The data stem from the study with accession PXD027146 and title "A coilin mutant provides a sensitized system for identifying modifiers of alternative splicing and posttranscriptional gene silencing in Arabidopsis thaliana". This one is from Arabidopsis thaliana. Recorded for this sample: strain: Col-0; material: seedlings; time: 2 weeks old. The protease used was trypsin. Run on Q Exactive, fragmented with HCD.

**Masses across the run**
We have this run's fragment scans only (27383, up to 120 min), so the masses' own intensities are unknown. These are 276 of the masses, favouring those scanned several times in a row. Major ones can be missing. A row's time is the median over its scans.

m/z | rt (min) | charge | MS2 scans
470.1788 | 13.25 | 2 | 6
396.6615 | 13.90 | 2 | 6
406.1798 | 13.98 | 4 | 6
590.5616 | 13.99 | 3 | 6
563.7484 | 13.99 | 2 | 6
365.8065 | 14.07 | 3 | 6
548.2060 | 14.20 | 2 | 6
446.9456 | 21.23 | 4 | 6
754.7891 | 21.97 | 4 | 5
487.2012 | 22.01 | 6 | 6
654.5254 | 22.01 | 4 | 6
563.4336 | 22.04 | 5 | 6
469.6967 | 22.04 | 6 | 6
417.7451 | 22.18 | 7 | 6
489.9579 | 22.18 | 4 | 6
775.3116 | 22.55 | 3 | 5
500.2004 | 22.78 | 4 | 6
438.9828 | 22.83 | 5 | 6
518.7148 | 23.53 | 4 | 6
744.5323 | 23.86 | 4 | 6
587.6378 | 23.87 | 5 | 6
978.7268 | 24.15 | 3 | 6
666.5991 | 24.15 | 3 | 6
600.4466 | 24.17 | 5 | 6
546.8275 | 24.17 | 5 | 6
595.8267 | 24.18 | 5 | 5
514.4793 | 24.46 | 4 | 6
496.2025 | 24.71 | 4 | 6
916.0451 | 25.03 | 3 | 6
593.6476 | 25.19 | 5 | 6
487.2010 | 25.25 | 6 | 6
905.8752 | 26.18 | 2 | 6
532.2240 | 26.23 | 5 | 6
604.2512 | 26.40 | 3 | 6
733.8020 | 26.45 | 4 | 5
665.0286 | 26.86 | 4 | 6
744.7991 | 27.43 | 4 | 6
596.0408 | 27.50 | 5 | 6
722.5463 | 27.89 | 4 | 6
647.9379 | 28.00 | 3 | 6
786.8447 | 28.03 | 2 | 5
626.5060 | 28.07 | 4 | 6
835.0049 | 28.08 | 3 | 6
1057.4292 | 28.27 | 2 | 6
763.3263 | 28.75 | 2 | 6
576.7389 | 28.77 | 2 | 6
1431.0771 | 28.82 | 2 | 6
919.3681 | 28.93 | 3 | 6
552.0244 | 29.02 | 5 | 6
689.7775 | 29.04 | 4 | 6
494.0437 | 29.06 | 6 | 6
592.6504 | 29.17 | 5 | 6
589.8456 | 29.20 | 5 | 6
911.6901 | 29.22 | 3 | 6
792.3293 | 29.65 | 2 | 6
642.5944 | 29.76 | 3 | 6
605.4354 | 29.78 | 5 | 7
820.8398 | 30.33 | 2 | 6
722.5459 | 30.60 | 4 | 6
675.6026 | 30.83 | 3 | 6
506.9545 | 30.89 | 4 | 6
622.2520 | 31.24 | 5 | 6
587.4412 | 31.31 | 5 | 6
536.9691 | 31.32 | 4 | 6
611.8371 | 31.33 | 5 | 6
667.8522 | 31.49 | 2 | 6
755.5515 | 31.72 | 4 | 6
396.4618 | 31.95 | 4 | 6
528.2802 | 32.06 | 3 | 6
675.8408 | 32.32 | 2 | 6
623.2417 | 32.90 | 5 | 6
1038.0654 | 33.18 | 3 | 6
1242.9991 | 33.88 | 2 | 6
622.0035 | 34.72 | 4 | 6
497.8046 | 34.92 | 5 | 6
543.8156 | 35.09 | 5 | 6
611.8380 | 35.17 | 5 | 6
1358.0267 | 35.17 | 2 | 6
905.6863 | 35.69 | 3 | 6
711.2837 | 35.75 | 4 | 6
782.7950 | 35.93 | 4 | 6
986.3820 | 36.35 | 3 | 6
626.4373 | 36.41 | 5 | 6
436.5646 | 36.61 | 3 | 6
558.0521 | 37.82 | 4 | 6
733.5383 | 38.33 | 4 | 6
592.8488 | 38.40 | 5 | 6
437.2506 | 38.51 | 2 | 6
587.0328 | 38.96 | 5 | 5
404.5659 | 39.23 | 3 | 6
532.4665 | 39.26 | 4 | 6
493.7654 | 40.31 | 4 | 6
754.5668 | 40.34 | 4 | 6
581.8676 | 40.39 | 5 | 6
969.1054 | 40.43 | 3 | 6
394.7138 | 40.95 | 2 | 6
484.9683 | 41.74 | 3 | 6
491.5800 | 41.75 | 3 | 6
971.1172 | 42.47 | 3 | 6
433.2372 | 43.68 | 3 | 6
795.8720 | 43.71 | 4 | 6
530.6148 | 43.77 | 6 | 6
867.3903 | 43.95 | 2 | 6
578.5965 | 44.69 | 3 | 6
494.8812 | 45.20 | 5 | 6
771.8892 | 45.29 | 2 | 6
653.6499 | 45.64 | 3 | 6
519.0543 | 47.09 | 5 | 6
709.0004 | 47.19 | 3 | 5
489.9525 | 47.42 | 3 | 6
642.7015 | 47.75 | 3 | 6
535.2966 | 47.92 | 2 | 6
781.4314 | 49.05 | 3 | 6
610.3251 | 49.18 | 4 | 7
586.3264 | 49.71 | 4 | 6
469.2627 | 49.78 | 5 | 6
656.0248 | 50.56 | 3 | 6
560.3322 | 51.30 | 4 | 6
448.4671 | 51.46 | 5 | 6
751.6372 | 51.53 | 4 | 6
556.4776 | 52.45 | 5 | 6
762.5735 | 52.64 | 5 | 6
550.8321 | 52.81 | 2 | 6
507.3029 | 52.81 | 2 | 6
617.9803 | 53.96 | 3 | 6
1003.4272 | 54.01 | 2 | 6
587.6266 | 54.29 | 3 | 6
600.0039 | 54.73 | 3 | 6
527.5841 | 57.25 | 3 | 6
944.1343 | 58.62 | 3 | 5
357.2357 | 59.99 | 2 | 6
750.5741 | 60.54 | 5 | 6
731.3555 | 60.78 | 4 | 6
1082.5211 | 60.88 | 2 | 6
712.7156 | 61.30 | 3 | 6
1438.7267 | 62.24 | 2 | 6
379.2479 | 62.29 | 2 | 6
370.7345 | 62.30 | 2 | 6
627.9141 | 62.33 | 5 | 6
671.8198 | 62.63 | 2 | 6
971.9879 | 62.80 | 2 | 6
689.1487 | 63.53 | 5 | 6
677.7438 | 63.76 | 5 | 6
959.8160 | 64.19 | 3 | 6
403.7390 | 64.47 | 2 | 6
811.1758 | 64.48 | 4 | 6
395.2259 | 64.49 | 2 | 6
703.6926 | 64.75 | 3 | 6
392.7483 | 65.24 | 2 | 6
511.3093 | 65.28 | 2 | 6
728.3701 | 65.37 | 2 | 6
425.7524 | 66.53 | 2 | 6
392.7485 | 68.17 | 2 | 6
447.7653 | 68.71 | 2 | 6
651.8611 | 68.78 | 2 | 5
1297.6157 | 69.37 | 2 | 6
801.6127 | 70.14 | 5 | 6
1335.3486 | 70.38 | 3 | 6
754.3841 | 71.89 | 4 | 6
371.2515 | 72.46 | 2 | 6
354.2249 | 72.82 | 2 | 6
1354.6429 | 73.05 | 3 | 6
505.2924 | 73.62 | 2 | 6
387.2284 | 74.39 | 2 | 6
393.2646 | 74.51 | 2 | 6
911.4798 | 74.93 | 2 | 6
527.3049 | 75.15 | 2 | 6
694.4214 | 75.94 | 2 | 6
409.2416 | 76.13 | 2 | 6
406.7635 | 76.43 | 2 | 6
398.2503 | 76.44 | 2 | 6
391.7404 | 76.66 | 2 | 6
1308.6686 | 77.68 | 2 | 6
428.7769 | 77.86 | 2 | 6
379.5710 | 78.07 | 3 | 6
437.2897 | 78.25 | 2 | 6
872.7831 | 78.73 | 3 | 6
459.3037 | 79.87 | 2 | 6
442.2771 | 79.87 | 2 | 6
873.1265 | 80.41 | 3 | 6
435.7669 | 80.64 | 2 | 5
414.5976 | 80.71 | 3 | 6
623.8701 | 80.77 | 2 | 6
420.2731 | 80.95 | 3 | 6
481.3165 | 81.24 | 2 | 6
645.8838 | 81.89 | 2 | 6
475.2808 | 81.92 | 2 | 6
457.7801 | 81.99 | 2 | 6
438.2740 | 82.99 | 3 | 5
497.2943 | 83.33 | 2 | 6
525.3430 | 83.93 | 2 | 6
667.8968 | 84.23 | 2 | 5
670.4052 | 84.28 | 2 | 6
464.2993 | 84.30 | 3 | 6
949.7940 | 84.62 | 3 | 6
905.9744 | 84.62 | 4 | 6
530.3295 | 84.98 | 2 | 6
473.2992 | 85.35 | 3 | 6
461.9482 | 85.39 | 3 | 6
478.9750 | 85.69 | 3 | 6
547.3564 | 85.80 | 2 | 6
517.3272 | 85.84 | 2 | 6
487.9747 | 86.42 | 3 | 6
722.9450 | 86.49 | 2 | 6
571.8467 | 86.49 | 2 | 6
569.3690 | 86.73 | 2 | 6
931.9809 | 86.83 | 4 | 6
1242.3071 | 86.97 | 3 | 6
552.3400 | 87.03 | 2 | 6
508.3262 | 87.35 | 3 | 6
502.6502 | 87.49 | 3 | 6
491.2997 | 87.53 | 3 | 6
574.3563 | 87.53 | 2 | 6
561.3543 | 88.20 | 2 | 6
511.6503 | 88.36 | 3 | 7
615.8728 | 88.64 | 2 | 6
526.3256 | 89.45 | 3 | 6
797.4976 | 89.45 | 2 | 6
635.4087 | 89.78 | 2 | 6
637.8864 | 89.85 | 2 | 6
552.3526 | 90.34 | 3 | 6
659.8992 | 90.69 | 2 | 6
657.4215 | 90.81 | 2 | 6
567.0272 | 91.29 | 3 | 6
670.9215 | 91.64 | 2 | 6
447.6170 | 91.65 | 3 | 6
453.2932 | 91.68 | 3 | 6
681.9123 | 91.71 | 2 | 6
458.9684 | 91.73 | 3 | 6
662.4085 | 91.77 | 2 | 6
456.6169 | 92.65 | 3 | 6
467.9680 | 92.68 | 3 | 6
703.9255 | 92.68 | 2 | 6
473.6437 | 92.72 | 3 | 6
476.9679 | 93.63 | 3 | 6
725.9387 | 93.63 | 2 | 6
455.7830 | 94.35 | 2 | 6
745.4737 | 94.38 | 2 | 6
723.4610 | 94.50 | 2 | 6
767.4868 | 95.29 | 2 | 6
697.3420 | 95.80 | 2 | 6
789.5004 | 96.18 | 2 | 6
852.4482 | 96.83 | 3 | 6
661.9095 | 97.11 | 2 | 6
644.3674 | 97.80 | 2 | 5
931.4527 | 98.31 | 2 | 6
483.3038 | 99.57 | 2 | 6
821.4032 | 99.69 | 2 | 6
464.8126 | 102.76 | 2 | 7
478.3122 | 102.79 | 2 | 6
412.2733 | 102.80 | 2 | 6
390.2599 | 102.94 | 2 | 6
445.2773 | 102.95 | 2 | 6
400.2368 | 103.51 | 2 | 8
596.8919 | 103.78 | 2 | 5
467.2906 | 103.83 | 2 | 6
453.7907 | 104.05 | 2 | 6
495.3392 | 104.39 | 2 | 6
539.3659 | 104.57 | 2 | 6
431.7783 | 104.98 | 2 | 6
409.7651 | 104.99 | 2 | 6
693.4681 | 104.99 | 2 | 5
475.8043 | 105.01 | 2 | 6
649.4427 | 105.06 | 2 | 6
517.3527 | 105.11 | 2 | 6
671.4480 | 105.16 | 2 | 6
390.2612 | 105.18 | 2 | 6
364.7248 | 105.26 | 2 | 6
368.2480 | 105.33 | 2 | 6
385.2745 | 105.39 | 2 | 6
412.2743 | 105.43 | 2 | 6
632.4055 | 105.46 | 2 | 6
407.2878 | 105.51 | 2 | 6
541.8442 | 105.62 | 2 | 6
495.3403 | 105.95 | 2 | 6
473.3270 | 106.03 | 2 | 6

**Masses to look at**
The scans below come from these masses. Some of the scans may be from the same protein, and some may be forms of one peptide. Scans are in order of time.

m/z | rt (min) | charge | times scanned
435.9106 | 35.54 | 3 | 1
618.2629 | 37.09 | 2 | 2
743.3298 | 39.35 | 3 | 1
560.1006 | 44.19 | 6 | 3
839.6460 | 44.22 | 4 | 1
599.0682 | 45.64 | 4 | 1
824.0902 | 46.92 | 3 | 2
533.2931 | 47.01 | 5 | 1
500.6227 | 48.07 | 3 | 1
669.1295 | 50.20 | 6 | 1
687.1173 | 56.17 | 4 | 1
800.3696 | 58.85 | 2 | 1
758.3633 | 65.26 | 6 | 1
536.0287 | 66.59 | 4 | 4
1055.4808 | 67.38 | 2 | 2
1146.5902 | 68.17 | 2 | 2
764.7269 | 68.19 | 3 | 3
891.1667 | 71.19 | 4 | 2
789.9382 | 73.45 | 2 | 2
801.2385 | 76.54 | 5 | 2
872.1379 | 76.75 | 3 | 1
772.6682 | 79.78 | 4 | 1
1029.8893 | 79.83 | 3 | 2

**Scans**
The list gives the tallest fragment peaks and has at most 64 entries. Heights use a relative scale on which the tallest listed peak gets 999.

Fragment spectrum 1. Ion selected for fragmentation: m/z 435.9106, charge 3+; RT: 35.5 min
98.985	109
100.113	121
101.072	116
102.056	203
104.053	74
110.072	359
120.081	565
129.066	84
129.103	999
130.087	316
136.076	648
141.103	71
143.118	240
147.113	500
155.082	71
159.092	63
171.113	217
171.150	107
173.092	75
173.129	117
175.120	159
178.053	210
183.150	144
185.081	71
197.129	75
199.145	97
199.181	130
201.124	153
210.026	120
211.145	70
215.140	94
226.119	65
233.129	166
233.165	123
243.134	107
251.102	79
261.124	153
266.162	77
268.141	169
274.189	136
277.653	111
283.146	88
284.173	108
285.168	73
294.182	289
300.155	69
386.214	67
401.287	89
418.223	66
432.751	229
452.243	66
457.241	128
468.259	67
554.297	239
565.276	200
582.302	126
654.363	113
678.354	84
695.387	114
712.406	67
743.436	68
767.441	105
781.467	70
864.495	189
Fragment annotation: y1 +K (147.113), y2 +H (284.173), y5 +EQI (654.363), y6 +L (767.441), y7 +P (864.495), y7²⁺ (432.751), b2 +AG (129.066), y1-H2O (129.103), y1-NH3 (130.087), y2-H2O (266.162), a2 (101.072), internal-GLE (300.155), Imm-E (102.056), Imm-H (110.072)
ID: AGLEAPLEQIHK (prob. 99%)
Protein: Small ribosomal subunit protein uS10y (RPS20B, Q9STY6)
Probably co-isolated: QRPAEIKDYSPYFK (4+, m/z 436.23): b2 (285.168), y2 (294.182), y3 (457.241), y4 (554.297), b5 (582.302), b6 (695.387)

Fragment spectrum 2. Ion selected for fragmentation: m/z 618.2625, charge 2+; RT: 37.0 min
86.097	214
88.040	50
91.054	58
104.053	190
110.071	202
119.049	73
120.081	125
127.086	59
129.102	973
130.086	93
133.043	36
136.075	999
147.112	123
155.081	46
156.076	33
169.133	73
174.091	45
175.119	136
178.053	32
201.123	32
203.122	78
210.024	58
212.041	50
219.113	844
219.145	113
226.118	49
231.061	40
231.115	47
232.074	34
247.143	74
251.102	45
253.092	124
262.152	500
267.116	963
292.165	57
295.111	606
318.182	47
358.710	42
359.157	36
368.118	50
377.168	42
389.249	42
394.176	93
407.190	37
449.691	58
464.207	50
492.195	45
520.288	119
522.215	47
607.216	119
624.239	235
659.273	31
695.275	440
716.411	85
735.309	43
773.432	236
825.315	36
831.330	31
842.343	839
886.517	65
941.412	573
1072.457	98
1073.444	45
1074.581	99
Fragment annotation: y1 +R (175.119), y2 +S (262.152), y4 +SD (464.207), y5 +C[Carbamidomethyl] (624.239), y6 +A (695.275), y7 +F (842.343), y8 +V (941.412), y9 +M (1072.457), b2 +YM (295.111), b3 +V (394.176), y5-NH3 (607.216), y7-NH3 (825.315), a2 (267.116), internal-MV-CO (203.122), internal-FA (219.113), internal-MV (231.115), internal-AC[Carbamidomethyl] (232.074), internal-VF (247.143), internal-VFA (318.182), Imm-D (88.040), Imm-M (104.053), Imm-F (120.081), Imm-C(cam) (133.043), Imm-Y (136.075)
ID: YMVFAC[Carbamidomethyl]SDSR (prob. 99%)
Protein: Beta carbonic anhydrase 1, chloroplastic (BCA1, P27140) (or a close relative)
Probably co-isolated: YKDDQKGMIGPVMITR (3+, m/z 617.99): b2 (292.165), y3 (389.249), b3 (407.190), y4 (520.288), b4 (522.215), y6 (716.411), y7 (773.432), y8 (886.517), y10 (1074.581)

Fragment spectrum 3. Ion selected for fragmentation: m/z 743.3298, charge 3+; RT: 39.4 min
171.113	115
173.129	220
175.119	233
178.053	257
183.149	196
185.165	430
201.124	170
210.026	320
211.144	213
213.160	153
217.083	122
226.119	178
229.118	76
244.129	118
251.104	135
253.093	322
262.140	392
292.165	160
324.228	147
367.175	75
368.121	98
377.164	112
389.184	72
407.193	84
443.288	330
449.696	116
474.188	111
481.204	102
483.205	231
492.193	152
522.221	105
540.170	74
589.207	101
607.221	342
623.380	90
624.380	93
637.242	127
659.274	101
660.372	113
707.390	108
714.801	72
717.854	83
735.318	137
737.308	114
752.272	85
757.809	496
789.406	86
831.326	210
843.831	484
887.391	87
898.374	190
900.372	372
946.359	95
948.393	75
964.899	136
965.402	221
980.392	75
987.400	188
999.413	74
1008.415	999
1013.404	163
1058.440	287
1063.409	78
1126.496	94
Fragment annotation: y1 +R (175.119), y7 (965.402), y7²⁺ (483.205), y12²⁺ (757.809), y14²⁺ +GD (843.831), y15²⁺ +L (900.372), y16²⁺ +E (964.899), y17²⁺ +S (1008.415), b2 +VI (213.160), y8-NH3 (1063.409), y17-H2O²⁺ (999.413), a2 (185.165)
ID: VISELGDSAFEDQC[Carbamidomethyl]GRC[Carbamidomethyl]ER (prob. 90%)
Protein: Beta carbonic anhydrase 1, chloroplastic (BCA1, P27140)

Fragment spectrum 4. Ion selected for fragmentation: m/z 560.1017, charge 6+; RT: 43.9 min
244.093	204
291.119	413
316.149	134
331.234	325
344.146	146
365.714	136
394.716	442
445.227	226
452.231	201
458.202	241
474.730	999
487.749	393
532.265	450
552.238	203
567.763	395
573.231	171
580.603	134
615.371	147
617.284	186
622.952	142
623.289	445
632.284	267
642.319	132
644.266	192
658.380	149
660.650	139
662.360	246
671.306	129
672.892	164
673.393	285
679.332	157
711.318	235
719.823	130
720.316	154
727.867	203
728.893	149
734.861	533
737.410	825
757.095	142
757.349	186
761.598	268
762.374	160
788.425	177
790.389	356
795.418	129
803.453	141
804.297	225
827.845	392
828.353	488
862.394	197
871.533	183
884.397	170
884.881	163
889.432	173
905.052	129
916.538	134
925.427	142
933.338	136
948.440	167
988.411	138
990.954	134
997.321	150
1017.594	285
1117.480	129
Fragment annotation: y3 +LAK (331.234), y6 +RAD (673.393), y7 +D (788.425), y7²⁺ (394.716), y8²⁺ +D (452.231), y9²⁺ +A (487.749), y10²⁺ +C[Carbamidomethyl] (567.763), y11²⁺ +E (632.284), b16³⁺ (622.952), b17³⁺ +L (660.650), y10-NH3 (1117.480), y11-H2O²⁺ (623.289), b16-NH3²⁺ (925.427), internal-VTD (316.149), internal-ADDR (458.202)
ID: LVTDLTKVHTEC[Carbamidomethyl]C[Carbamidomethyl]HGDLLEC[Carbamidomethyl]ADDRADLAK (prob. 90%)
Protein: Albumin (ALB, P02768, Homo sapiens), a common contaminant

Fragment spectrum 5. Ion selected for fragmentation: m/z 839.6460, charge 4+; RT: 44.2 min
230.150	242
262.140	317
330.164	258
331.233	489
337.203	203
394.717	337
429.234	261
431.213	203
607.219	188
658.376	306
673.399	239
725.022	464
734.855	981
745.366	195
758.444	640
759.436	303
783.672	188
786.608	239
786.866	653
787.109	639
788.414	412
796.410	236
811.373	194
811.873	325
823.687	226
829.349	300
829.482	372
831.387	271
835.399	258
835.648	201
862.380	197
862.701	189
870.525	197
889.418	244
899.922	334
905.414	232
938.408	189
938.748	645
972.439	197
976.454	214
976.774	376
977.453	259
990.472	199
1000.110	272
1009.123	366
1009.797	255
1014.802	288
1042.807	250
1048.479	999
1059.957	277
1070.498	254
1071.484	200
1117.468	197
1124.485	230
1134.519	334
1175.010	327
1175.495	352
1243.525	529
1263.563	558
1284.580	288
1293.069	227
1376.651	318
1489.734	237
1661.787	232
The same neutral mass as scan 4, in a different charge state and at about the same time. Recurring here: scan 4's y3, y6, y7 and y7²⁺.
Fragment annotation: y3 +LAK (331.233), y6 +RAD (673.399), y6²⁺ (337.203), y7 +D (788.414), y7²⁺ (394.717), y10 +C[Carbamidomethyl]AD (1134.519), y11 +E (1263.563), y12 +L (1376.651), y13 +L (1489.734), y13²⁺ (745.366), y15 +GD (1661.787), y15²⁺ (831.387), y16²⁺ +H (899.922), y18²⁺ +C[Carbamidomethyl]C[Carbamidomethyl] (1059.957), y19²⁺ +E (1124.485), y20²⁺ +T (1175.010), y20³⁺ (783.672), y21²⁺ +H (1243.525), y21³⁺ (829.349), y22²⁺ +V (1293.069), y22³⁺ (862.380), y24³⁺ +TK (938.748), y25³⁺ +L (976.454), y26³⁺ +D (1014.802), y27³⁺ +T (1048.479), y27⁴⁺ (786.608), y28⁴⁺ +V (811.373), b4 (429.234), b8 (870.525), b17²⁺ (990.472), b22²⁺ (1284.580), b26³⁺ (1009.123), b28³⁺ +LA (1070.498), precursor-NH3⁴⁺ (835.399), internal-TK (230.150), internal-TDL (330.164), internal-TDLT (431.213), y27⁴⁺ iso1 (786.866), precursor-NH3⁴⁺ iso1 (835.648)
ID: LVTDLTKVHTEC[Carbamidomethyl]C[Carbamidomethyl]HGDLLEC[Carbamidomethyl]ADDRADLAK (prob. 99%)
Protein: Albumin (ALB, P02768, Homo sapiens), a common contaminant

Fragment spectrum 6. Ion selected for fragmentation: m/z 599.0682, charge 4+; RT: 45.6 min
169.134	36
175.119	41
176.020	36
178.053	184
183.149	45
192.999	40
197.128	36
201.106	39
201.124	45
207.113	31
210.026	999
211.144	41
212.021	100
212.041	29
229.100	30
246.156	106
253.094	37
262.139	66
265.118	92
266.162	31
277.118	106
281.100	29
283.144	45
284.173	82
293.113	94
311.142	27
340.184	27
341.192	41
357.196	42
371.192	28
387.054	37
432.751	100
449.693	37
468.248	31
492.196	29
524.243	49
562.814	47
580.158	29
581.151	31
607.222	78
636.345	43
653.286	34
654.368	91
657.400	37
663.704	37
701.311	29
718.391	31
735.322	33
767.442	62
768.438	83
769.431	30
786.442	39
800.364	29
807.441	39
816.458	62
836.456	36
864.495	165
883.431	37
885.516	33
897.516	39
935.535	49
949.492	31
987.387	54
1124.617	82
Against scan 1, the neutral mass is about 1087.53 Da heavier. Recurring here: that scan's y2, y6, y7 and y7²⁺.
Fragment annotation: y2 +HK (284.173), y6 (767.442), y7 +P (864.495), y7²⁺ (432.751), y8 +A (935.535), y15²⁺ (816.458), b2 +[Acetyl]-AY (277.118), y2-H2O (266.162), y5-H2O (636.345)
ID: [Acetyl]-AYEPMKPTKAGLEAPLEQIHK (prob. 90%)
Protein: Small ribosomal subunit protein uS10y (RPS20B, Q9STY6)

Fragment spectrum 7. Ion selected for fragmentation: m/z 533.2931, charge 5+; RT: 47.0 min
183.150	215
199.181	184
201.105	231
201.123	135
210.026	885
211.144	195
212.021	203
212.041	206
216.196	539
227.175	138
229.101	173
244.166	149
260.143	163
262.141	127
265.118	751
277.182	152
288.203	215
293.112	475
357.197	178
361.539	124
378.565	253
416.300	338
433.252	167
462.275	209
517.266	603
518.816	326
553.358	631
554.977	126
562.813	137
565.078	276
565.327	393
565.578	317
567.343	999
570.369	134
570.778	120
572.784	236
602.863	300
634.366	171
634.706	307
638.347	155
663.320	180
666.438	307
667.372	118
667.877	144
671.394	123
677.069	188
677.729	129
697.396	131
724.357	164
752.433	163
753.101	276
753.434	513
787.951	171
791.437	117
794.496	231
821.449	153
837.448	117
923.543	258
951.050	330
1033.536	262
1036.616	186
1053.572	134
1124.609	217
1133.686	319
Compared with scan 6, this peptide measures about 269.19 Da heavier. Shifted by that mass, divided by the ion's charge: that scan's y2 to 553.358 (y4 here), y6 to 1036.616 (y8 here), y7 to 1133.686 (y9 here), y7²⁺ to 567.343 (y9²⁺ here), y15²⁺ to 951.050 (y17²⁺ here).
Fragment annotation: y2 +IR (288.203), y3 +K (416.300), y4 +H (553.358), y4²⁺ (277.182), y5 +I (666.438), y6 +Q (794.496), y7 +E (923.543), y7²⁺ (462.275), y8 +L (1036.616), y8²⁺ (518.816), y9 +P (1133.686), y9²⁺ (567.343), y9³⁺ (378.565), y10²⁺ +A (602.863), y13²⁺ +GLE (752.433), y14²⁺ +A (787.951), y17²⁺ +PTK (951.050), y17³⁺ (634.366), y18³⁺ +K (677.069), y20³⁺ +PM (753.101), internal-PMK (357.197), y17³⁺ iso1 (634.706), y20³⁺ iso1 (753.434)
ID: [Acetyl]-AYEPMKPTKAGLEAPLEQIHKIR (prob. 98%)
Protein: Small ribosomal subunit protein uS10y (RPS20B, Q9STY6)

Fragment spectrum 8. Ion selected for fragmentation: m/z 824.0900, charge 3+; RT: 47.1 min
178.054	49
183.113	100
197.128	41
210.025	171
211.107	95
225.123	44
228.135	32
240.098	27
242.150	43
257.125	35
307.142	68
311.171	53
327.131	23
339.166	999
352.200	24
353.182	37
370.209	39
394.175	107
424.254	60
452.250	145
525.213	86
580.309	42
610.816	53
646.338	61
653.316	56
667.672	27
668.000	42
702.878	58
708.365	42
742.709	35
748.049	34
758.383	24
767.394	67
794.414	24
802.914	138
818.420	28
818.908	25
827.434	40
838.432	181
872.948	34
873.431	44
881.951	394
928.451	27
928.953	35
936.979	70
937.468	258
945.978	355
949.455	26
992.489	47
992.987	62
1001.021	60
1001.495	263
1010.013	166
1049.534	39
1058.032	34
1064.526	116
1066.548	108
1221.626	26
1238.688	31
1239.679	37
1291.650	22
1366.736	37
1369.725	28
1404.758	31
Fragment annotation: none made
ID: unassigned

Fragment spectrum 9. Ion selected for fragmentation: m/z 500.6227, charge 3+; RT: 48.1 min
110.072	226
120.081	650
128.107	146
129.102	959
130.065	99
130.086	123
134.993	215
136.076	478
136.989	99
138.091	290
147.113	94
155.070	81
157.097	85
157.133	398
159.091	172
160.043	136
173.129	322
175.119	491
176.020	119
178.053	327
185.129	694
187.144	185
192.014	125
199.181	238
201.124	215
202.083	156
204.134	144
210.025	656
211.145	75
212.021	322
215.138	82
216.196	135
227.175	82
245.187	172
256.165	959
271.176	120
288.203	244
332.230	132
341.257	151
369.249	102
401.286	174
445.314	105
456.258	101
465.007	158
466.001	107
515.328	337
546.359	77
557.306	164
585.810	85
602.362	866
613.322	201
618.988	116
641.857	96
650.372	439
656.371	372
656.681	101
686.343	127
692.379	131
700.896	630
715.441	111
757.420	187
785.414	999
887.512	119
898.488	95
Fragment annotation: y1 +R (175.119), y2 +I (288.203), y3 +I (401.286), y4 +N (515.328), y5 +S (602.362), y6 +I (715.441), y11²⁺ (650.372), y12²⁺ +T (700.896), b2 +VT (201.124), b5²⁺ +IRA (271.176), b6 +D (656.371), b7 +E (785.414), y11-NH3²⁺ (641.857), y12-NH3²⁺ (692.379), a2 (173.129), a7 (757.420), internal-IRAD (456.258)
ID: VTIRADEISNIIR (prob. 99%)
Protein: ATP synthase subunit alpha, chloroplastic (atpA, P56757)

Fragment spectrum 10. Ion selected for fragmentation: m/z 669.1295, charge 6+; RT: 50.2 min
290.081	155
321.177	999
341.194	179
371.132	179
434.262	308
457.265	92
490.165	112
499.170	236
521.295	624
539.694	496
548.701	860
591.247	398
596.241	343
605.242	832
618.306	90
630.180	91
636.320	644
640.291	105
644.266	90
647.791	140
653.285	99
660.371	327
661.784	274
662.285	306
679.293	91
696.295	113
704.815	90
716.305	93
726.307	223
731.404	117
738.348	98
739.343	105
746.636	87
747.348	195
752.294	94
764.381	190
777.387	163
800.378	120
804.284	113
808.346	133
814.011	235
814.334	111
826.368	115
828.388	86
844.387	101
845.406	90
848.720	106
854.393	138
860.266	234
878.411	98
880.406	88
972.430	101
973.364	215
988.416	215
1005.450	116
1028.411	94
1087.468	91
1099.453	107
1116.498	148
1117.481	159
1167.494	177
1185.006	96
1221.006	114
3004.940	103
Fragment annotation: y3 +SSK (321.177), y4 +I (434.262), y5 +S (521.295), y6 +D (636.320), y7 +Q (764.381), y8 +N (878.411), y10 +C[Carbamidomethyl]E (1167.494), y19³⁺ (738.348), y21³⁺ +AD (800.378), b9²⁺ (548.701), b10²⁺ +L (605.242), b11²⁺ +L (661.784), b12²⁺ +E (726.307), b19³⁺ (752.294), y6-H2O (618.306), y7-NH3 (747.348), b9-H2O²⁺ (539.694), b10-H2O²⁺ (596.241), internal-EC[Carbamidomethyl] (290.081), b11²⁺ iso1 (662.285)
ID: VHTEC[Carbamidomethyl]C[Carbamidomethyl]HGDLLEC[Carbamidomethyl]ADDRADLAKYIC[Carbamidomethyl]ENQDSISSK (prob. 90%)
Protein: Albumin (ALB, P02768, Homo sapiens), a common contaminant

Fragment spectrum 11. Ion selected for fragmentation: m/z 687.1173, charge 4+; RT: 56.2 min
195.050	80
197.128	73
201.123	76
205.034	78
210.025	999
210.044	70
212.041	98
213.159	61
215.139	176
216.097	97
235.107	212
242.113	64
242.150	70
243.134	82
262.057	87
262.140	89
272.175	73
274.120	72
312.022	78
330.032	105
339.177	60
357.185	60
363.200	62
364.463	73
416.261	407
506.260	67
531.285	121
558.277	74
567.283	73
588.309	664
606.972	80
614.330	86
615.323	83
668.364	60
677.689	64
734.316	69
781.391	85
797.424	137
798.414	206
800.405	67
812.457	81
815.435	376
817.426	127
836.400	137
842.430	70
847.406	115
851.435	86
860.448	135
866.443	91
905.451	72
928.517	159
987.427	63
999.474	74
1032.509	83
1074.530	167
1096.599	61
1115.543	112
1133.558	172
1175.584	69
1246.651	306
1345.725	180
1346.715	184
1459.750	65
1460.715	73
Fragment annotation: y4 (416.261), y5 +D (531.285), y6 +G (588.309), y8 +QV (815.435), y9 +L (928.517), b2 +IE (243.134), b8 (1032.509), b9 +T (1133.558), b9²⁺ (567.283), b10 +I (1246.651), b12 +VN (1459.750), y8-H2O (797.424), y8-NH3 (798.414), b9-H2O (1115.543), b9-H2O²⁺ (558.277), b14-H2O²⁺ (800.405), a2 (215.139), internal-VT (201.123), internal-IV (213.159), internal-NT (216.097), internal-LQ (242.150)
ID: IEQYNREVTIVNTGTVLQVGDGIAR (prob. 90%)
Protein: ATP synthase subunit alpha, chloroplastic (atpA, P56757)

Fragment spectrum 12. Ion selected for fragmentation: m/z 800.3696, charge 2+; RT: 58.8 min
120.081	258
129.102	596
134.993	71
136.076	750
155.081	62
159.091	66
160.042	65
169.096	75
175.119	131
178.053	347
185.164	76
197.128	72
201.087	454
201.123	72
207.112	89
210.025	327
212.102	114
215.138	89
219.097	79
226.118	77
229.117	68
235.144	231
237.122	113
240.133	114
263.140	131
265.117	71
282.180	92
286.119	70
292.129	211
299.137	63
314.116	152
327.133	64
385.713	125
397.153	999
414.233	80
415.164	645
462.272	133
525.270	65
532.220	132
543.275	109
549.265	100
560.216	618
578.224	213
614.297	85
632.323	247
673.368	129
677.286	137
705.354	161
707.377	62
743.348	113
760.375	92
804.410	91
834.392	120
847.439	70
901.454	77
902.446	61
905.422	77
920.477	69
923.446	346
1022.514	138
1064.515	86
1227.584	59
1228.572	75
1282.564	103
Fragment annotation: y2 +EA (219.097), y6 (632.323), y7 +Q (760.375), y8 +Y (923.446), y9 +V (1022.514), b3 +C[Pyro-carbamidomethyl]GL (314.116), b4 +T (415.164), b5 +Y (578.224), b6 +V (677.286), b11 (1282.564), y2-H2O (201.087), y7-NH3 (743.348), y8-H2O (905.422), b4-H2O (397.153), b5-H2O (560.216), a3 (286.119), internal-LT-H2O (197.128), internal-VE-CO (201.123), internal-LT (215.138), internal-VE (229.117), internal-YV-CO (235.144), internal-TY-CO (237.122), internal-YV (263.140), internal-TY (265.117), internal-YQ (292.129), internal-KEGV (414.233), internal-YQKE (549.265), Imm-Y (136.076)
ID: C[Pyro-carbamidomethyl]GLTYVYQKEGVEA (prob. 70%)
Protein: Ubiquitin-ribosomal protein eS31x fusion protein (RPS27AC, P59233), if the peptide is right

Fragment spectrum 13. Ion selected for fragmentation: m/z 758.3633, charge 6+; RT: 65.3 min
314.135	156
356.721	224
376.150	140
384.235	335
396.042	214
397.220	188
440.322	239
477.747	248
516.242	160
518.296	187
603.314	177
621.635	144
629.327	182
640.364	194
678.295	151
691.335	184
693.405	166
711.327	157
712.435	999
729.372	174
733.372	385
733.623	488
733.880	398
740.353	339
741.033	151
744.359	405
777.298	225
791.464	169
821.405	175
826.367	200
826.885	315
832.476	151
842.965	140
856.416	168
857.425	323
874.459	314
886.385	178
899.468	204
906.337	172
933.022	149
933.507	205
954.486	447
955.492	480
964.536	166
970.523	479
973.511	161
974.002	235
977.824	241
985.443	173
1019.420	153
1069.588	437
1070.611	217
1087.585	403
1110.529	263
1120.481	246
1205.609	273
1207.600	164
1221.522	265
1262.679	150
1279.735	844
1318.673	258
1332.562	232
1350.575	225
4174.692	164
Fragment annotation: y6 (712.435), y6²⁺ (356.721), y8 +EE (970.523), y9 +V (1069.588), y11 +PL (1279.735), y11²⁺ (640.364), y16²⁺ (973.511), y22³⁺ (899.468), y11-NH3 (1262.679), b3-H2O (376.150), b6-H2O (691.335)
ID: TYETTLEKC[Carbamidomethyl]C[Carbamidomethyl]AAADPHEC[Carbamidomethyl]YAKVFDEFKPLVEEPQNLIK isolated at M+1 (prob. 60%)
Protein: Albumin (ALB, P02768, Homo sapiens), a common contaminant, if the peptide is right

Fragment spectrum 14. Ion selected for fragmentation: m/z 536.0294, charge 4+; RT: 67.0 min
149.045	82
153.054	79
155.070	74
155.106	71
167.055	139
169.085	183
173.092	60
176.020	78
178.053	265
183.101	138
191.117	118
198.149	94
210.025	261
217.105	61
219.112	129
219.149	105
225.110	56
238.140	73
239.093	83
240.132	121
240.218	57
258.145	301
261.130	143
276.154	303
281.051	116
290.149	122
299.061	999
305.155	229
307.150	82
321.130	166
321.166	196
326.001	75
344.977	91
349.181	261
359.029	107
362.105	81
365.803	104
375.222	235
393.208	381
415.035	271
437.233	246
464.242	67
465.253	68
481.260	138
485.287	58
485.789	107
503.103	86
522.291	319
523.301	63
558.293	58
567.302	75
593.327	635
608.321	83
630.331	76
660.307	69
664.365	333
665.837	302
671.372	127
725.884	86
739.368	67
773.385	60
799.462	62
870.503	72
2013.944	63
Fragment annotation: y2 +EK (276.154), y3 +V (375.222), y4 +F (522.291), y5 +A (593.327), y6 +A (664.365), b2 +AT (173.092), b5 +KEQ (558.293), b6 +L (671.372), b7 +K (799.462), b8 +A (870.503), b9²⁺ +V (485.287), b11²⁺ +MD (608.321), b12²⁺ +D (665.837), b13²⁺ +F (739.368), y2-H2O (258.145), internal-FAA (290.149)
ID: ATKEQLKAVMDDFAAFVEK (prob. 99%)
Protein: Albumin (ALB, P02768, Homo sapiens), a common contaminant

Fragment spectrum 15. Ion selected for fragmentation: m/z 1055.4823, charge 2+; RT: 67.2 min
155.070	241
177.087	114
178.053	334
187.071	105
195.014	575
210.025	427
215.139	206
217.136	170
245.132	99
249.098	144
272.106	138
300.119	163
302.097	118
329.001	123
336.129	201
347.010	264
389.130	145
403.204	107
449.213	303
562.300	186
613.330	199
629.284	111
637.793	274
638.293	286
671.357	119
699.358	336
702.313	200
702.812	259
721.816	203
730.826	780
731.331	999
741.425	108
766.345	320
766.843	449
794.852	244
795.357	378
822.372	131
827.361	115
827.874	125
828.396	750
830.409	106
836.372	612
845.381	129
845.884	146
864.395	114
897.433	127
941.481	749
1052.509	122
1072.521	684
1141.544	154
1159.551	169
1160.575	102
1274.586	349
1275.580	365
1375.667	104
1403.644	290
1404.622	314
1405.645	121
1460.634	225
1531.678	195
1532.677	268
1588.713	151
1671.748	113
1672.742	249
Fragment annotation: y2 +TG (177.087), y9 (836.372), b2 +[Gln->pyro-Glu]-QH (249.098), b3 +S (336.129), b4 +L (449.213), b5 +L (562.300), b6 +H (699.358), b7 +E (828.396), b8 +I (941.481), b9 +M (1072.521), b10 +S (1159.551), b11 +D (1274.586), b11²⁺ (637.793), b12 +E (1403.644), b12²⁺ (702.313), b13 +G (1460.634), b13²⁺ (730.826), b14 +A (1531.678), b14²⁺ (766.345), b15 +G (1588.713), b15²⁺ (794.852), b16²⁺ +T (845.381), y4-H2O (403.204), y16-H2O²⁺ (822.372), b10-H2O (1141.544), b11-NH3²⁺ (629.284), b13-H2O²⁺ (721.816), b16-H2O (1671.748), b16-NH3 (1672.742), a6 (671.357), internal-EG (187.071), internal-IT (215.139), internal-IM-CO (217.136), internal-IM (245.132), internal-DEG (302.097), internal-SDEG (389.130), b11²⁺ iso1 (638.293), b12²⁺ iso1 (702.812), b13²⁺ iso1 (731.331), b14²⁺ iso1 (766.843), b15²⁺ iso1 (795.357), b16²⁺ iso1 (845.884), b11 iso1 (1275.580), b14 iso1 (1532.677)
ID: [Gln->pyro-Glu]-QHSLLHEIMSDEGAGTMITG (prob. 99%)
Protein: Acetylglutamate kinase, chloroplastic (NAGK, Q9SCL7)

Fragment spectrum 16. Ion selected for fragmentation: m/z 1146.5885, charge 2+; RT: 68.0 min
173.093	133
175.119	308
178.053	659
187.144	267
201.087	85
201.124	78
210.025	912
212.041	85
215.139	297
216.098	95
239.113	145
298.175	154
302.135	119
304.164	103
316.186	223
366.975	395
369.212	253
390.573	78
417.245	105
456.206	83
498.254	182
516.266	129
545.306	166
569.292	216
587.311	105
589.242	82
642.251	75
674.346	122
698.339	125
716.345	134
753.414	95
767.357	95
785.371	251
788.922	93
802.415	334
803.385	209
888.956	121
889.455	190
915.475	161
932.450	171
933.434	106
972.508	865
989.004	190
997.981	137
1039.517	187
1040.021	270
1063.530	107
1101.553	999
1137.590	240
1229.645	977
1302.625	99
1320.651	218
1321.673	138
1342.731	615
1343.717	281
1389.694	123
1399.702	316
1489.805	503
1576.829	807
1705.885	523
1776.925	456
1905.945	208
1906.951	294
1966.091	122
Fragment annotation: y1 +R (175.119), y2 +E (304.164), y3 +L (417.245), y4 +Q (545.306), y5 +E (674.346), y6 +Q (802.415), y7 +I (915.475), y8 +G (972.508), y9 +E (1101.553), y10 +K (1229.645), y11 +L (1342.731), y12 +F (1489.805), y13 +S (1576.829), y13²⁺ (788.922), y14 +E (1705.885), y15 +A (1776.925), y15²⁺ (888.956), y16 +E (1905.945), y17²⁺ +A (989.004), y18²⁺ +T (1039.517), b2 +TL (215.139), b3 +T (316.186), b5 +AE (516.266), b6 +A (587.311), b7 +E (716.345), b8 +S (803.385), b10 +FL (1063.530), b12 +KE (1320.651), b3-H2O (298.175), b4-H2O (369.212), b5-H2O (498.254), b6-H2O (569.292), b7-H2O (698.339), b8-H2O (785.371), b9-H2O (932.450), a2 (187.144), precursor-H2O²⁺ (1137.590), internal-TA (173.093), internal-AE (201.087), internal-TAE (302.135), y15²⁺ iso1 (889.455), y18²⁺ iso1 (1040.021), y16 iso1 (1906.951)
ID: TLTAEAESFLKEGIQEQLER (prob. 99%)
Protein: ATP synthase subunit alpha, chloroplastic (atpA, P56757)

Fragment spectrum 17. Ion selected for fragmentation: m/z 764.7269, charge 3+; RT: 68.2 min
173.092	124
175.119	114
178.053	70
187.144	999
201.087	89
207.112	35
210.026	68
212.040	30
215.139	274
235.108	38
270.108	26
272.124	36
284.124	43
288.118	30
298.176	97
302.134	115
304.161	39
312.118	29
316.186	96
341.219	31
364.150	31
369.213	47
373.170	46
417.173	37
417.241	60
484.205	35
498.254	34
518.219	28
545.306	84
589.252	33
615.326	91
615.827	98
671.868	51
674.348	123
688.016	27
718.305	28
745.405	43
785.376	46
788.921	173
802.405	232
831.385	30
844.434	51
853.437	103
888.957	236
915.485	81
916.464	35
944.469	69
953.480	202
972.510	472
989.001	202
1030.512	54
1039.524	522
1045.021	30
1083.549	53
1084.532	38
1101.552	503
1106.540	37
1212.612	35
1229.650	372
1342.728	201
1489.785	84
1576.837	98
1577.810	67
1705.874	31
Same neutral mass as scan 16, in a different charge state and at about the same time. The peaks in common include that scan's y11, y12, y13, y13²⁺, y14, y15²⁺, y17²⁺ and y18²⁺.
Fragment annotation: y1 +R (175.119), y2 +E (304.161), y3 +L (417.241), y4 +Q (545.306), y5 +E (674.348), y6 +Q (802.405), y7 +I (915.485), y8 +G (972.510), y9 +E (1101.552), y10 +K (1229.650), y10²⁺ (615.326), y11 +L (1342.728), y11²⁺ (671.868), y12 +F (1489.785), y12²⁺ (745.405), y13 +S (1576.837), y13²⁺ (788.921), y14 +E (1705.874), y14²⁺ (853.437), y15²⁺ +A (888.957), y16²⁺ +E (953.480), y17²⁺ +A (989.001), y18²⁺ +T (1039.524), b2 +TL (215.139), b3 +T (316.186), y9-H2O (1083.549), y9-NH3 (1084.532), y10-NH3 (1212.612), y14-H2O²⁺ (844.434), y16-H2O²⁺ (944.469), y18-H2O²⁺ (1030.512), b3-H2O (298.176), b4-H2O (369.213), b5-H2O (498.254), b8-H2O (785.376), a2 (187.144), internal-TA (173.092), internal-AE (201.087), internal-SF-CO (207.112), internal-SF (235.108), internal-AES-H2O (270.108), internal-AEA (272.124), internal-TAE-H2O (284.124), internal-AES (288.118), internal-TAE (302.134), internal-ESF (364.150), internal-TAEA (373.170), y10²⁺ iso1 (615.827)
ID: TLTAEAESFLKEGIQEQLER (prob. 99%)
Protein: ATP synthase subunit alpha, chloroplastic (atpA, P56757)

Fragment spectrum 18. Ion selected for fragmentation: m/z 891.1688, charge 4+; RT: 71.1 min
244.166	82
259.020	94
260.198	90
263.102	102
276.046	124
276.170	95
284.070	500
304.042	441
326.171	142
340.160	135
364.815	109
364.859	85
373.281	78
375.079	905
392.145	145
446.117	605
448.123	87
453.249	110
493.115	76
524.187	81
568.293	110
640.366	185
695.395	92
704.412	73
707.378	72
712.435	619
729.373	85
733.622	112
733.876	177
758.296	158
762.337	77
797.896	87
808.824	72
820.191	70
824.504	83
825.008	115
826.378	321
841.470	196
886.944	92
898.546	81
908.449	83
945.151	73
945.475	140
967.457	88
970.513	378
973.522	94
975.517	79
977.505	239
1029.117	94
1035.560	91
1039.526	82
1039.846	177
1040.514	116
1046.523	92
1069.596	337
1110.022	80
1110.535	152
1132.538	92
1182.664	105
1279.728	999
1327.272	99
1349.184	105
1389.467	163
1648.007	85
Fragment annotation: y2 +IK (260.198), y3 +L (373.281), y4²⁺ +N (244.166), y6 +PQ (712.435), y7 +E (841.470), y8 +E (970.513), y9 +V (1069.596), y10 +L (1182.664), y11 +P (1279.728), y11²⁺ (640.366), y12²⁺ +K (704.412), y16²⁺ (973.522), y23³⁺ (945.151), y24³⁺ +P (977.505), y26³⁺ +AD (1039.526), b2 +C[Pyro-carbamidomethyl]C[Carbamidomethyl] (304.042), b3 +A (375.079), b4 +A (446.117), b12 (1389.467), b14²⁺ +KV (808.824), y6-NH3 (695.395), a2 (276.046), internal-FD (263.102), internal-FK (276.170), internal-PQN (340.160), internal-FDE (392.145), internal-PQNL (453.249), internal-PHEC[Carbamidomethyl]YA (758.296)
ID: C[Pyro-carbamidomethyl]C[Carbamidomethyl]AAADPHEC[Carbamidomethyl]YAKVFDEFKPLVEEPQNLIK (prob. 90%)
Protein: Albumin (ALB, P02768, Homo sapiens), a common contaminant

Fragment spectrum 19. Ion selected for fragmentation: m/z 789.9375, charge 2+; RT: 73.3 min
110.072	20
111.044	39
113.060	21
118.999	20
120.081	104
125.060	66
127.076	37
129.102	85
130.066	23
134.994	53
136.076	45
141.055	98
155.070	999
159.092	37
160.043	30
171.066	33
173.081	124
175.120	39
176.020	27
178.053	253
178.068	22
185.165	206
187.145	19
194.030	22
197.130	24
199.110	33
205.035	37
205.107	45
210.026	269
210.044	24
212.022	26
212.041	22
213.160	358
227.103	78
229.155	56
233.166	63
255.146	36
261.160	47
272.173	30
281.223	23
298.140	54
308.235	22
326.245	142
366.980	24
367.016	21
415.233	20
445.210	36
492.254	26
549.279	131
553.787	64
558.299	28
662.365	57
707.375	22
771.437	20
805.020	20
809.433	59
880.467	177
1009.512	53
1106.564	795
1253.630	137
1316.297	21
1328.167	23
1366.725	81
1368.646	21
Fragment annotation: y1 +R (175.120), y2 +P (272.173), y4 +GY (492.254), y5 +G (549.279), y6 +I (662.365), y7 +F (809.433), y8 +A (880.467), y9 +E (1009.512), y10 +P (1106.564), y10²⁺ (553.787), y11 +F (1253.630), y12 +L (1366.725), b2 +LV (213.160), b3 +L (326.245), y2-NH3 (255.146), b3-H2O (308.235), a2 (185.165), internal-PE-CO (199.110), internal-PE (227.103), internal-LF-CO (233.166), internal-LF (261.160), internal-PEA (298.140), internal-FPEA (445.210), Imm-F (120.081), Imm-Y (136.076)
ID: LVLFPEAFIGGYPR (prob. 99%)
Protein: Nitrilase 3 (NIT3, P46010)

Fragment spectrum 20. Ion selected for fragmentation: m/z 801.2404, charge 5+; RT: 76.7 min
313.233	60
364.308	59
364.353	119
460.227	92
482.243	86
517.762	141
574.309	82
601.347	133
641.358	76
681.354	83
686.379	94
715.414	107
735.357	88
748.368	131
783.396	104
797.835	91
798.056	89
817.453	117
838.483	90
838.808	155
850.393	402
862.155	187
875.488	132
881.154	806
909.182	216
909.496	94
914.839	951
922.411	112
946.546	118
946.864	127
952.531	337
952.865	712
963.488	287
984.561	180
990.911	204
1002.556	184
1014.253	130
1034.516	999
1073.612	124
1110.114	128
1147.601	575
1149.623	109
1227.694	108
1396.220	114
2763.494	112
Fragment annotation: y24³⁺ (914.839), y25³⁺ +L (952.531), b9 (963.488), b10 +A (1034.516), b11 +L (1147.601), precursor-NH3⁵⁺ (797.835), y25³⁺ iso1 (952.865)
ID: VIFSTENATALLVVLPC[Carbamidomethyl]AN[Deamidated]SMQKMVWLPLKVSISIK (prob. 40%); else VIFSTENATALLVVLPC[Carbamidomethyl]ANSMQKMVWLPLKVSISIK isolated at M+1 (prob. 10%); else VIFSTENATALLVVLPC[Carbamidomethyl]ANSMQ[Deamidated]KMVWLPLKVSISIK (prob. 10%)
Deamidation and a 13C precursor both add about 1 Da.
Protein: Uncharacterized protein (AN1_LOCUS23943, A0A654G5X8), if the peptide is right

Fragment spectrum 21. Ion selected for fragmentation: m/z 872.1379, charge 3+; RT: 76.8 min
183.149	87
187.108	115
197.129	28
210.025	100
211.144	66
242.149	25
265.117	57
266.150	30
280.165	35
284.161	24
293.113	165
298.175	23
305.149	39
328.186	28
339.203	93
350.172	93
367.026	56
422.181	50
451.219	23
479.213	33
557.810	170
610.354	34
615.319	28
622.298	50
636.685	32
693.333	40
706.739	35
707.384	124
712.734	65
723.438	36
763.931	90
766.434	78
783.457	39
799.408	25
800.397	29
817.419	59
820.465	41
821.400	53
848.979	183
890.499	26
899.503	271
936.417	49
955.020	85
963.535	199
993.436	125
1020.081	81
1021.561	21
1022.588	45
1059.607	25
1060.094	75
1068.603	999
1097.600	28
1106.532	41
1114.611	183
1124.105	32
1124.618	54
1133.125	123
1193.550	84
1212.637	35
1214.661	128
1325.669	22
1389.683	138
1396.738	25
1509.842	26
Fragment annotation: y7 (783.457), y10 +SMI (1114.611), y10²⁺ (557.810), y11²⁺ +D (615.319), y13²⁺ +AI (707.384), y14²⁺ +I (763.931), y15²⁺ +L (820.465), y16²⁺ +G (848.979), y17²⁺ +T (899.503), y18²⁺ +Q (963.535), y19²⁺ +L (1020.081), y20²⁺ +P (1068.603), y21²⁺ +E (1133.125), y22²⁺ +Y (1214.661), b2 +SV (187.108), b3 +Y (350.172), b4 +E (479.213), b7 +PLQ (817.419), y7-NH3 (766.434), y10-NH3 (1097.600), y13-NH3 (1396.738), y17-H2O²⁺ (890.499), y18-NH3²⁺ (955.020), y20-H2O²⁺ (1059.607), y20-NH3²⁺ (1060.094), y21-H2O²⁺ (1124.105), y21-NH3²⁺ (1124.618), b7-H2O (799.408), a4 (451.219), internal-PL-CO (183.149), internal-PL (211.144), internal-LQ (242.149), internal-YE-CO (265.117), internal-YE (293.113), internal-PLQ (339.203), internal-PLQTGL (610.354)
ID: SVYEPLQTGLIAIDSMIPIGRGQR (prob. 99%)
Protein: ATP synthase subunit alpha, chloroplastic (atpA, P56757)

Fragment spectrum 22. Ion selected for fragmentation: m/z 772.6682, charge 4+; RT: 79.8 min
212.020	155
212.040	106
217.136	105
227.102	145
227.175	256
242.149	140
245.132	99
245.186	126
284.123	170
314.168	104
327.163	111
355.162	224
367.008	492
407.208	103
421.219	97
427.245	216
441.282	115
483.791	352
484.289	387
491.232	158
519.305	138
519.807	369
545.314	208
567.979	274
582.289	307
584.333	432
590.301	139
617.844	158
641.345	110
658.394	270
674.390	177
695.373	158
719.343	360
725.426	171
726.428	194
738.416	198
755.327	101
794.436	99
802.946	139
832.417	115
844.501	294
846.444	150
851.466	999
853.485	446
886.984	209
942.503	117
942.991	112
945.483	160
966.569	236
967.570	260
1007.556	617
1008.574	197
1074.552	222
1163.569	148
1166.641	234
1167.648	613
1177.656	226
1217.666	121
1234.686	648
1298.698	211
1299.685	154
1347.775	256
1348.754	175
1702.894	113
Fragment annotation: y4 (545.314), y5 +L (658.394), y7 +SV (844.501), y8 +Y (1007.556), y10 +GI (1177.656), y11 +G (1234.686), y11²⁺ (617.844), y12 +L (1347.775), y12²⁺ (674.390), y14²⁺ +GA (738.416), y15²⁺ +E (802.946), y16²⁺ +P (851.466), y16³⁺ (567.979), y17²⁺ +A (886.984), b2 +LL (227.175), b7 (846.444), b9 +VE (1074.552), y11-NH3 (1217.666), y15-NH3²⁺ (794.436), y18-NH3²⁺ (942.503), internal-GAL (242.149), internal-PEG (284.123), internal-APEG (355.162), internal-LNQK (484.289), internal-PVYM (491.232), internal-PVYMV (590.301), internal-PVYMVE (719.343)
ID: LLEPVYMVEIQAPEGALGGIYSVLNQKR (prob. 99%)
Protein: Elongation factor 2 (LOS1, Q9ASR1)
Probably co-isolated: KGAALNAVQIAEMLL (2+, m/z 771.44): y2 (245.186), b5 (441.282), b8 (725.426), b9 (853.485), b10 (966.569)

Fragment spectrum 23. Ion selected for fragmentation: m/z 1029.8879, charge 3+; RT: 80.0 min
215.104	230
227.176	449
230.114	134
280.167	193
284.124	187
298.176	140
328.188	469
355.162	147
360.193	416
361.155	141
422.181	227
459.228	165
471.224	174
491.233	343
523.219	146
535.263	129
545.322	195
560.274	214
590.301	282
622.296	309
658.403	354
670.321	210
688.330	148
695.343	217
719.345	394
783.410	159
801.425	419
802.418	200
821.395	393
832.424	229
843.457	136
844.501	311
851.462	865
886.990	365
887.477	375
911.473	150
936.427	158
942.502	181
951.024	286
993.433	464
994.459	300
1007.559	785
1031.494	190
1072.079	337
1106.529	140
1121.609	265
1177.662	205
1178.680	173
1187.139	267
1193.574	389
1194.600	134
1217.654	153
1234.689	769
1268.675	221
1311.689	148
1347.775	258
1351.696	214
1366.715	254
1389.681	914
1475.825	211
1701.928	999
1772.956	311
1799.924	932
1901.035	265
The same neutral mass as scan 22, in a different charge state and at about the same time. Shared peaks include scan 22's y5, y7, y8, y10, y11, y12, y16²⁺ and y17²⁺.
Fragment annotation: y4 (545.322), y5 +L (658.403), y7 +SV (844.501), y8 +Y (1007.559), y10 +GI (1177.662), y11 +G (1234.689), y12 +L (1347.775), y14 +GA (1475.825), y16 +PE (1701.928), y16²⁺ (851.462), y17 +A (1772.956), y17²⁺ (886.990), y18 +Q (1901.035), y18²⁺ (951.024), y20²⁺ +EI (1072.079), y21²⁺ +V (1121.609), y22²⁺ +M (1187.139), y23²⁺ +Y (1268.675), y25²⁺ +PV (1366.715), b2 +LL (227.176), y11-NH3 (1217.654), y18-NH3²⁺ (942.502), internal-PEG (284.124), internal-APEG (355.162), internal-PVY (360.193), internal-PVYM (491.233), internal-YMVE (523.219), internal-PVYMV (590.301), internal-PVYMVE (719.345)
ID: LLEPVYMVEIQAPEGALGGIYSVLNQKR (prob. 99%)
Protein: Elongation factor 2 (LOS1, Q9ASR1)

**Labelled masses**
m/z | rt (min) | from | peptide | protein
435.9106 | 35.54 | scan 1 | AGLEAPLEQIHK | RPS20B
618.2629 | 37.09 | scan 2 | YMVFAC[Carbamidomethyl]SDSR | BCA1 (or a close relative)
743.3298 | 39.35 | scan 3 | VISELGDSAFEDQC[Carbamidomethyl]GRC[Carbamidomethyl]ER | BCA1
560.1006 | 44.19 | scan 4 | LVTDLTKVHTEC[Carbamidomethyl]C[Carbamidomethyl]HGDLLEC[Carbamidomethyl]ADDRADLAK | ALB of Homo sapiens, a contaminant
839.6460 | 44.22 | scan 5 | LVTDLTKVHTEC[Carbamidomethyl]C[Carbamidomethyl]HGDLLEC[Carbamidomethyl]ADDRADLAK | ALB of Homo sapiens, a contaminant
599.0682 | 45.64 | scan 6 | [Acetyl]-AYEPMKPTKAGLEAPLEQIHK | RPS20B
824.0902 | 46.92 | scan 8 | unknown | -
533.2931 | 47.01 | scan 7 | [Acetyl]-AYEPMKPTKAGLEAPLEQIHKIR | RPS20B
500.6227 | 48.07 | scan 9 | VTIRADEISNIIR | atpA
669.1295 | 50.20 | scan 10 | VHTEC[Carbamidomethyl]C[Carbamidomethyl]HGDLLEC[Carbamidomethyl]ADDRADLAKYIC[Carbamidomethyl]ENQDSISSK | ALB of Homo sapiens, a contaminant
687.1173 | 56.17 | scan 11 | IEQYNREVTIVNTGTVLQVGDGIAR | atpA
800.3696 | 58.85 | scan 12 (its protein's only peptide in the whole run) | C[Pyro-carbamidomethyl]GLTYVYQKEGVEA (uncertain) | RPS27AC, if the peptide is right (rests on one peptide)
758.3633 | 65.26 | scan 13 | TYETTLEKC[Carbamidomethyl]C[Carbamidomethyl]AAADPHEC[Carbamidomethyl]YAKVFDEFKPLVEEPQNLIK isolated at M+1 (uncertain) | ALB of Homo sapiens, a contaminant, if the peptide is right
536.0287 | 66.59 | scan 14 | ATKEQLKAVMDDFAAFVEK | ALB of Homo sapiens, a contaminant
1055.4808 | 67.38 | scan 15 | [Gln->pyro-Glu]-QHSLLHEIMSDEGAGTMITG | NAGK
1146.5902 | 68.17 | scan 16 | TLTAEAESFLKEGIQEQLER | atpA
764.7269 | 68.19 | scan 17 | TLTAEAESFLKEGIQEQLER | atpA
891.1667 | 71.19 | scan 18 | C[Pyro-carbamidomethyl]C[Carbamidomethyl]AAADPHEC[Carbamidomethyl]YAKVFDEFKPLVEEPQNLIK | ALB of Homo sapiens, a contaminant
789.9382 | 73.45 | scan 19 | LVLFPEAFIGGYPR | NIT3
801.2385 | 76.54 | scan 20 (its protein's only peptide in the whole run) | VIFSTENATALLVVLPC[Carbamidomethyl]AN[Deamidated]SMQKMVWLPLKVSISIK (only a guess) | Uncharacterized protein (A0A654G5X8), if the peptide is right (rests on one peptide)
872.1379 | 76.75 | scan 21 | SVYEPLQTGLIAIDSMIPIGRGQR | atpA
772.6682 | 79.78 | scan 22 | LLEPVYMVEIQAPEGALGGIYSVLNQKR | LOS1
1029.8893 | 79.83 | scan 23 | LLEPVYMVEIQAPEGALGGIYSVLNQKR | LOS1

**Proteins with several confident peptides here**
- Scans 1, 6 and 7: 3 peptides of Small ribosomal subunit protein uS10y (RPS20B, Q9STY6). These scans cover residues 2-24 of its 122 residues.
- Scans 2 and 3: 2 peptides of Beta carbonic anhydrase 1, chloroplastic (BCA1, P27140). These scans cover residues 162-171 and 264-282 of its 347 residues. 1 of the peptides could also come from a close relative.
- Scans 4, 5, 10, 14 and 18: 4 peptides of Albumin (ALB, P02768, Homo sapiens), a common contaminant. These scans cover residues 258-298, 384-413 and 563-581 of its 609 residues. Scan 13 may belong here too.
- Scans 9, 11, 16, 17 and 21: 4 peptides of ATP synthase subunit alpha, chloroplastic (atpA, P56757). These scans cover residues 2-14, 17-41, 142-165 and 481-500 of its 507 residues.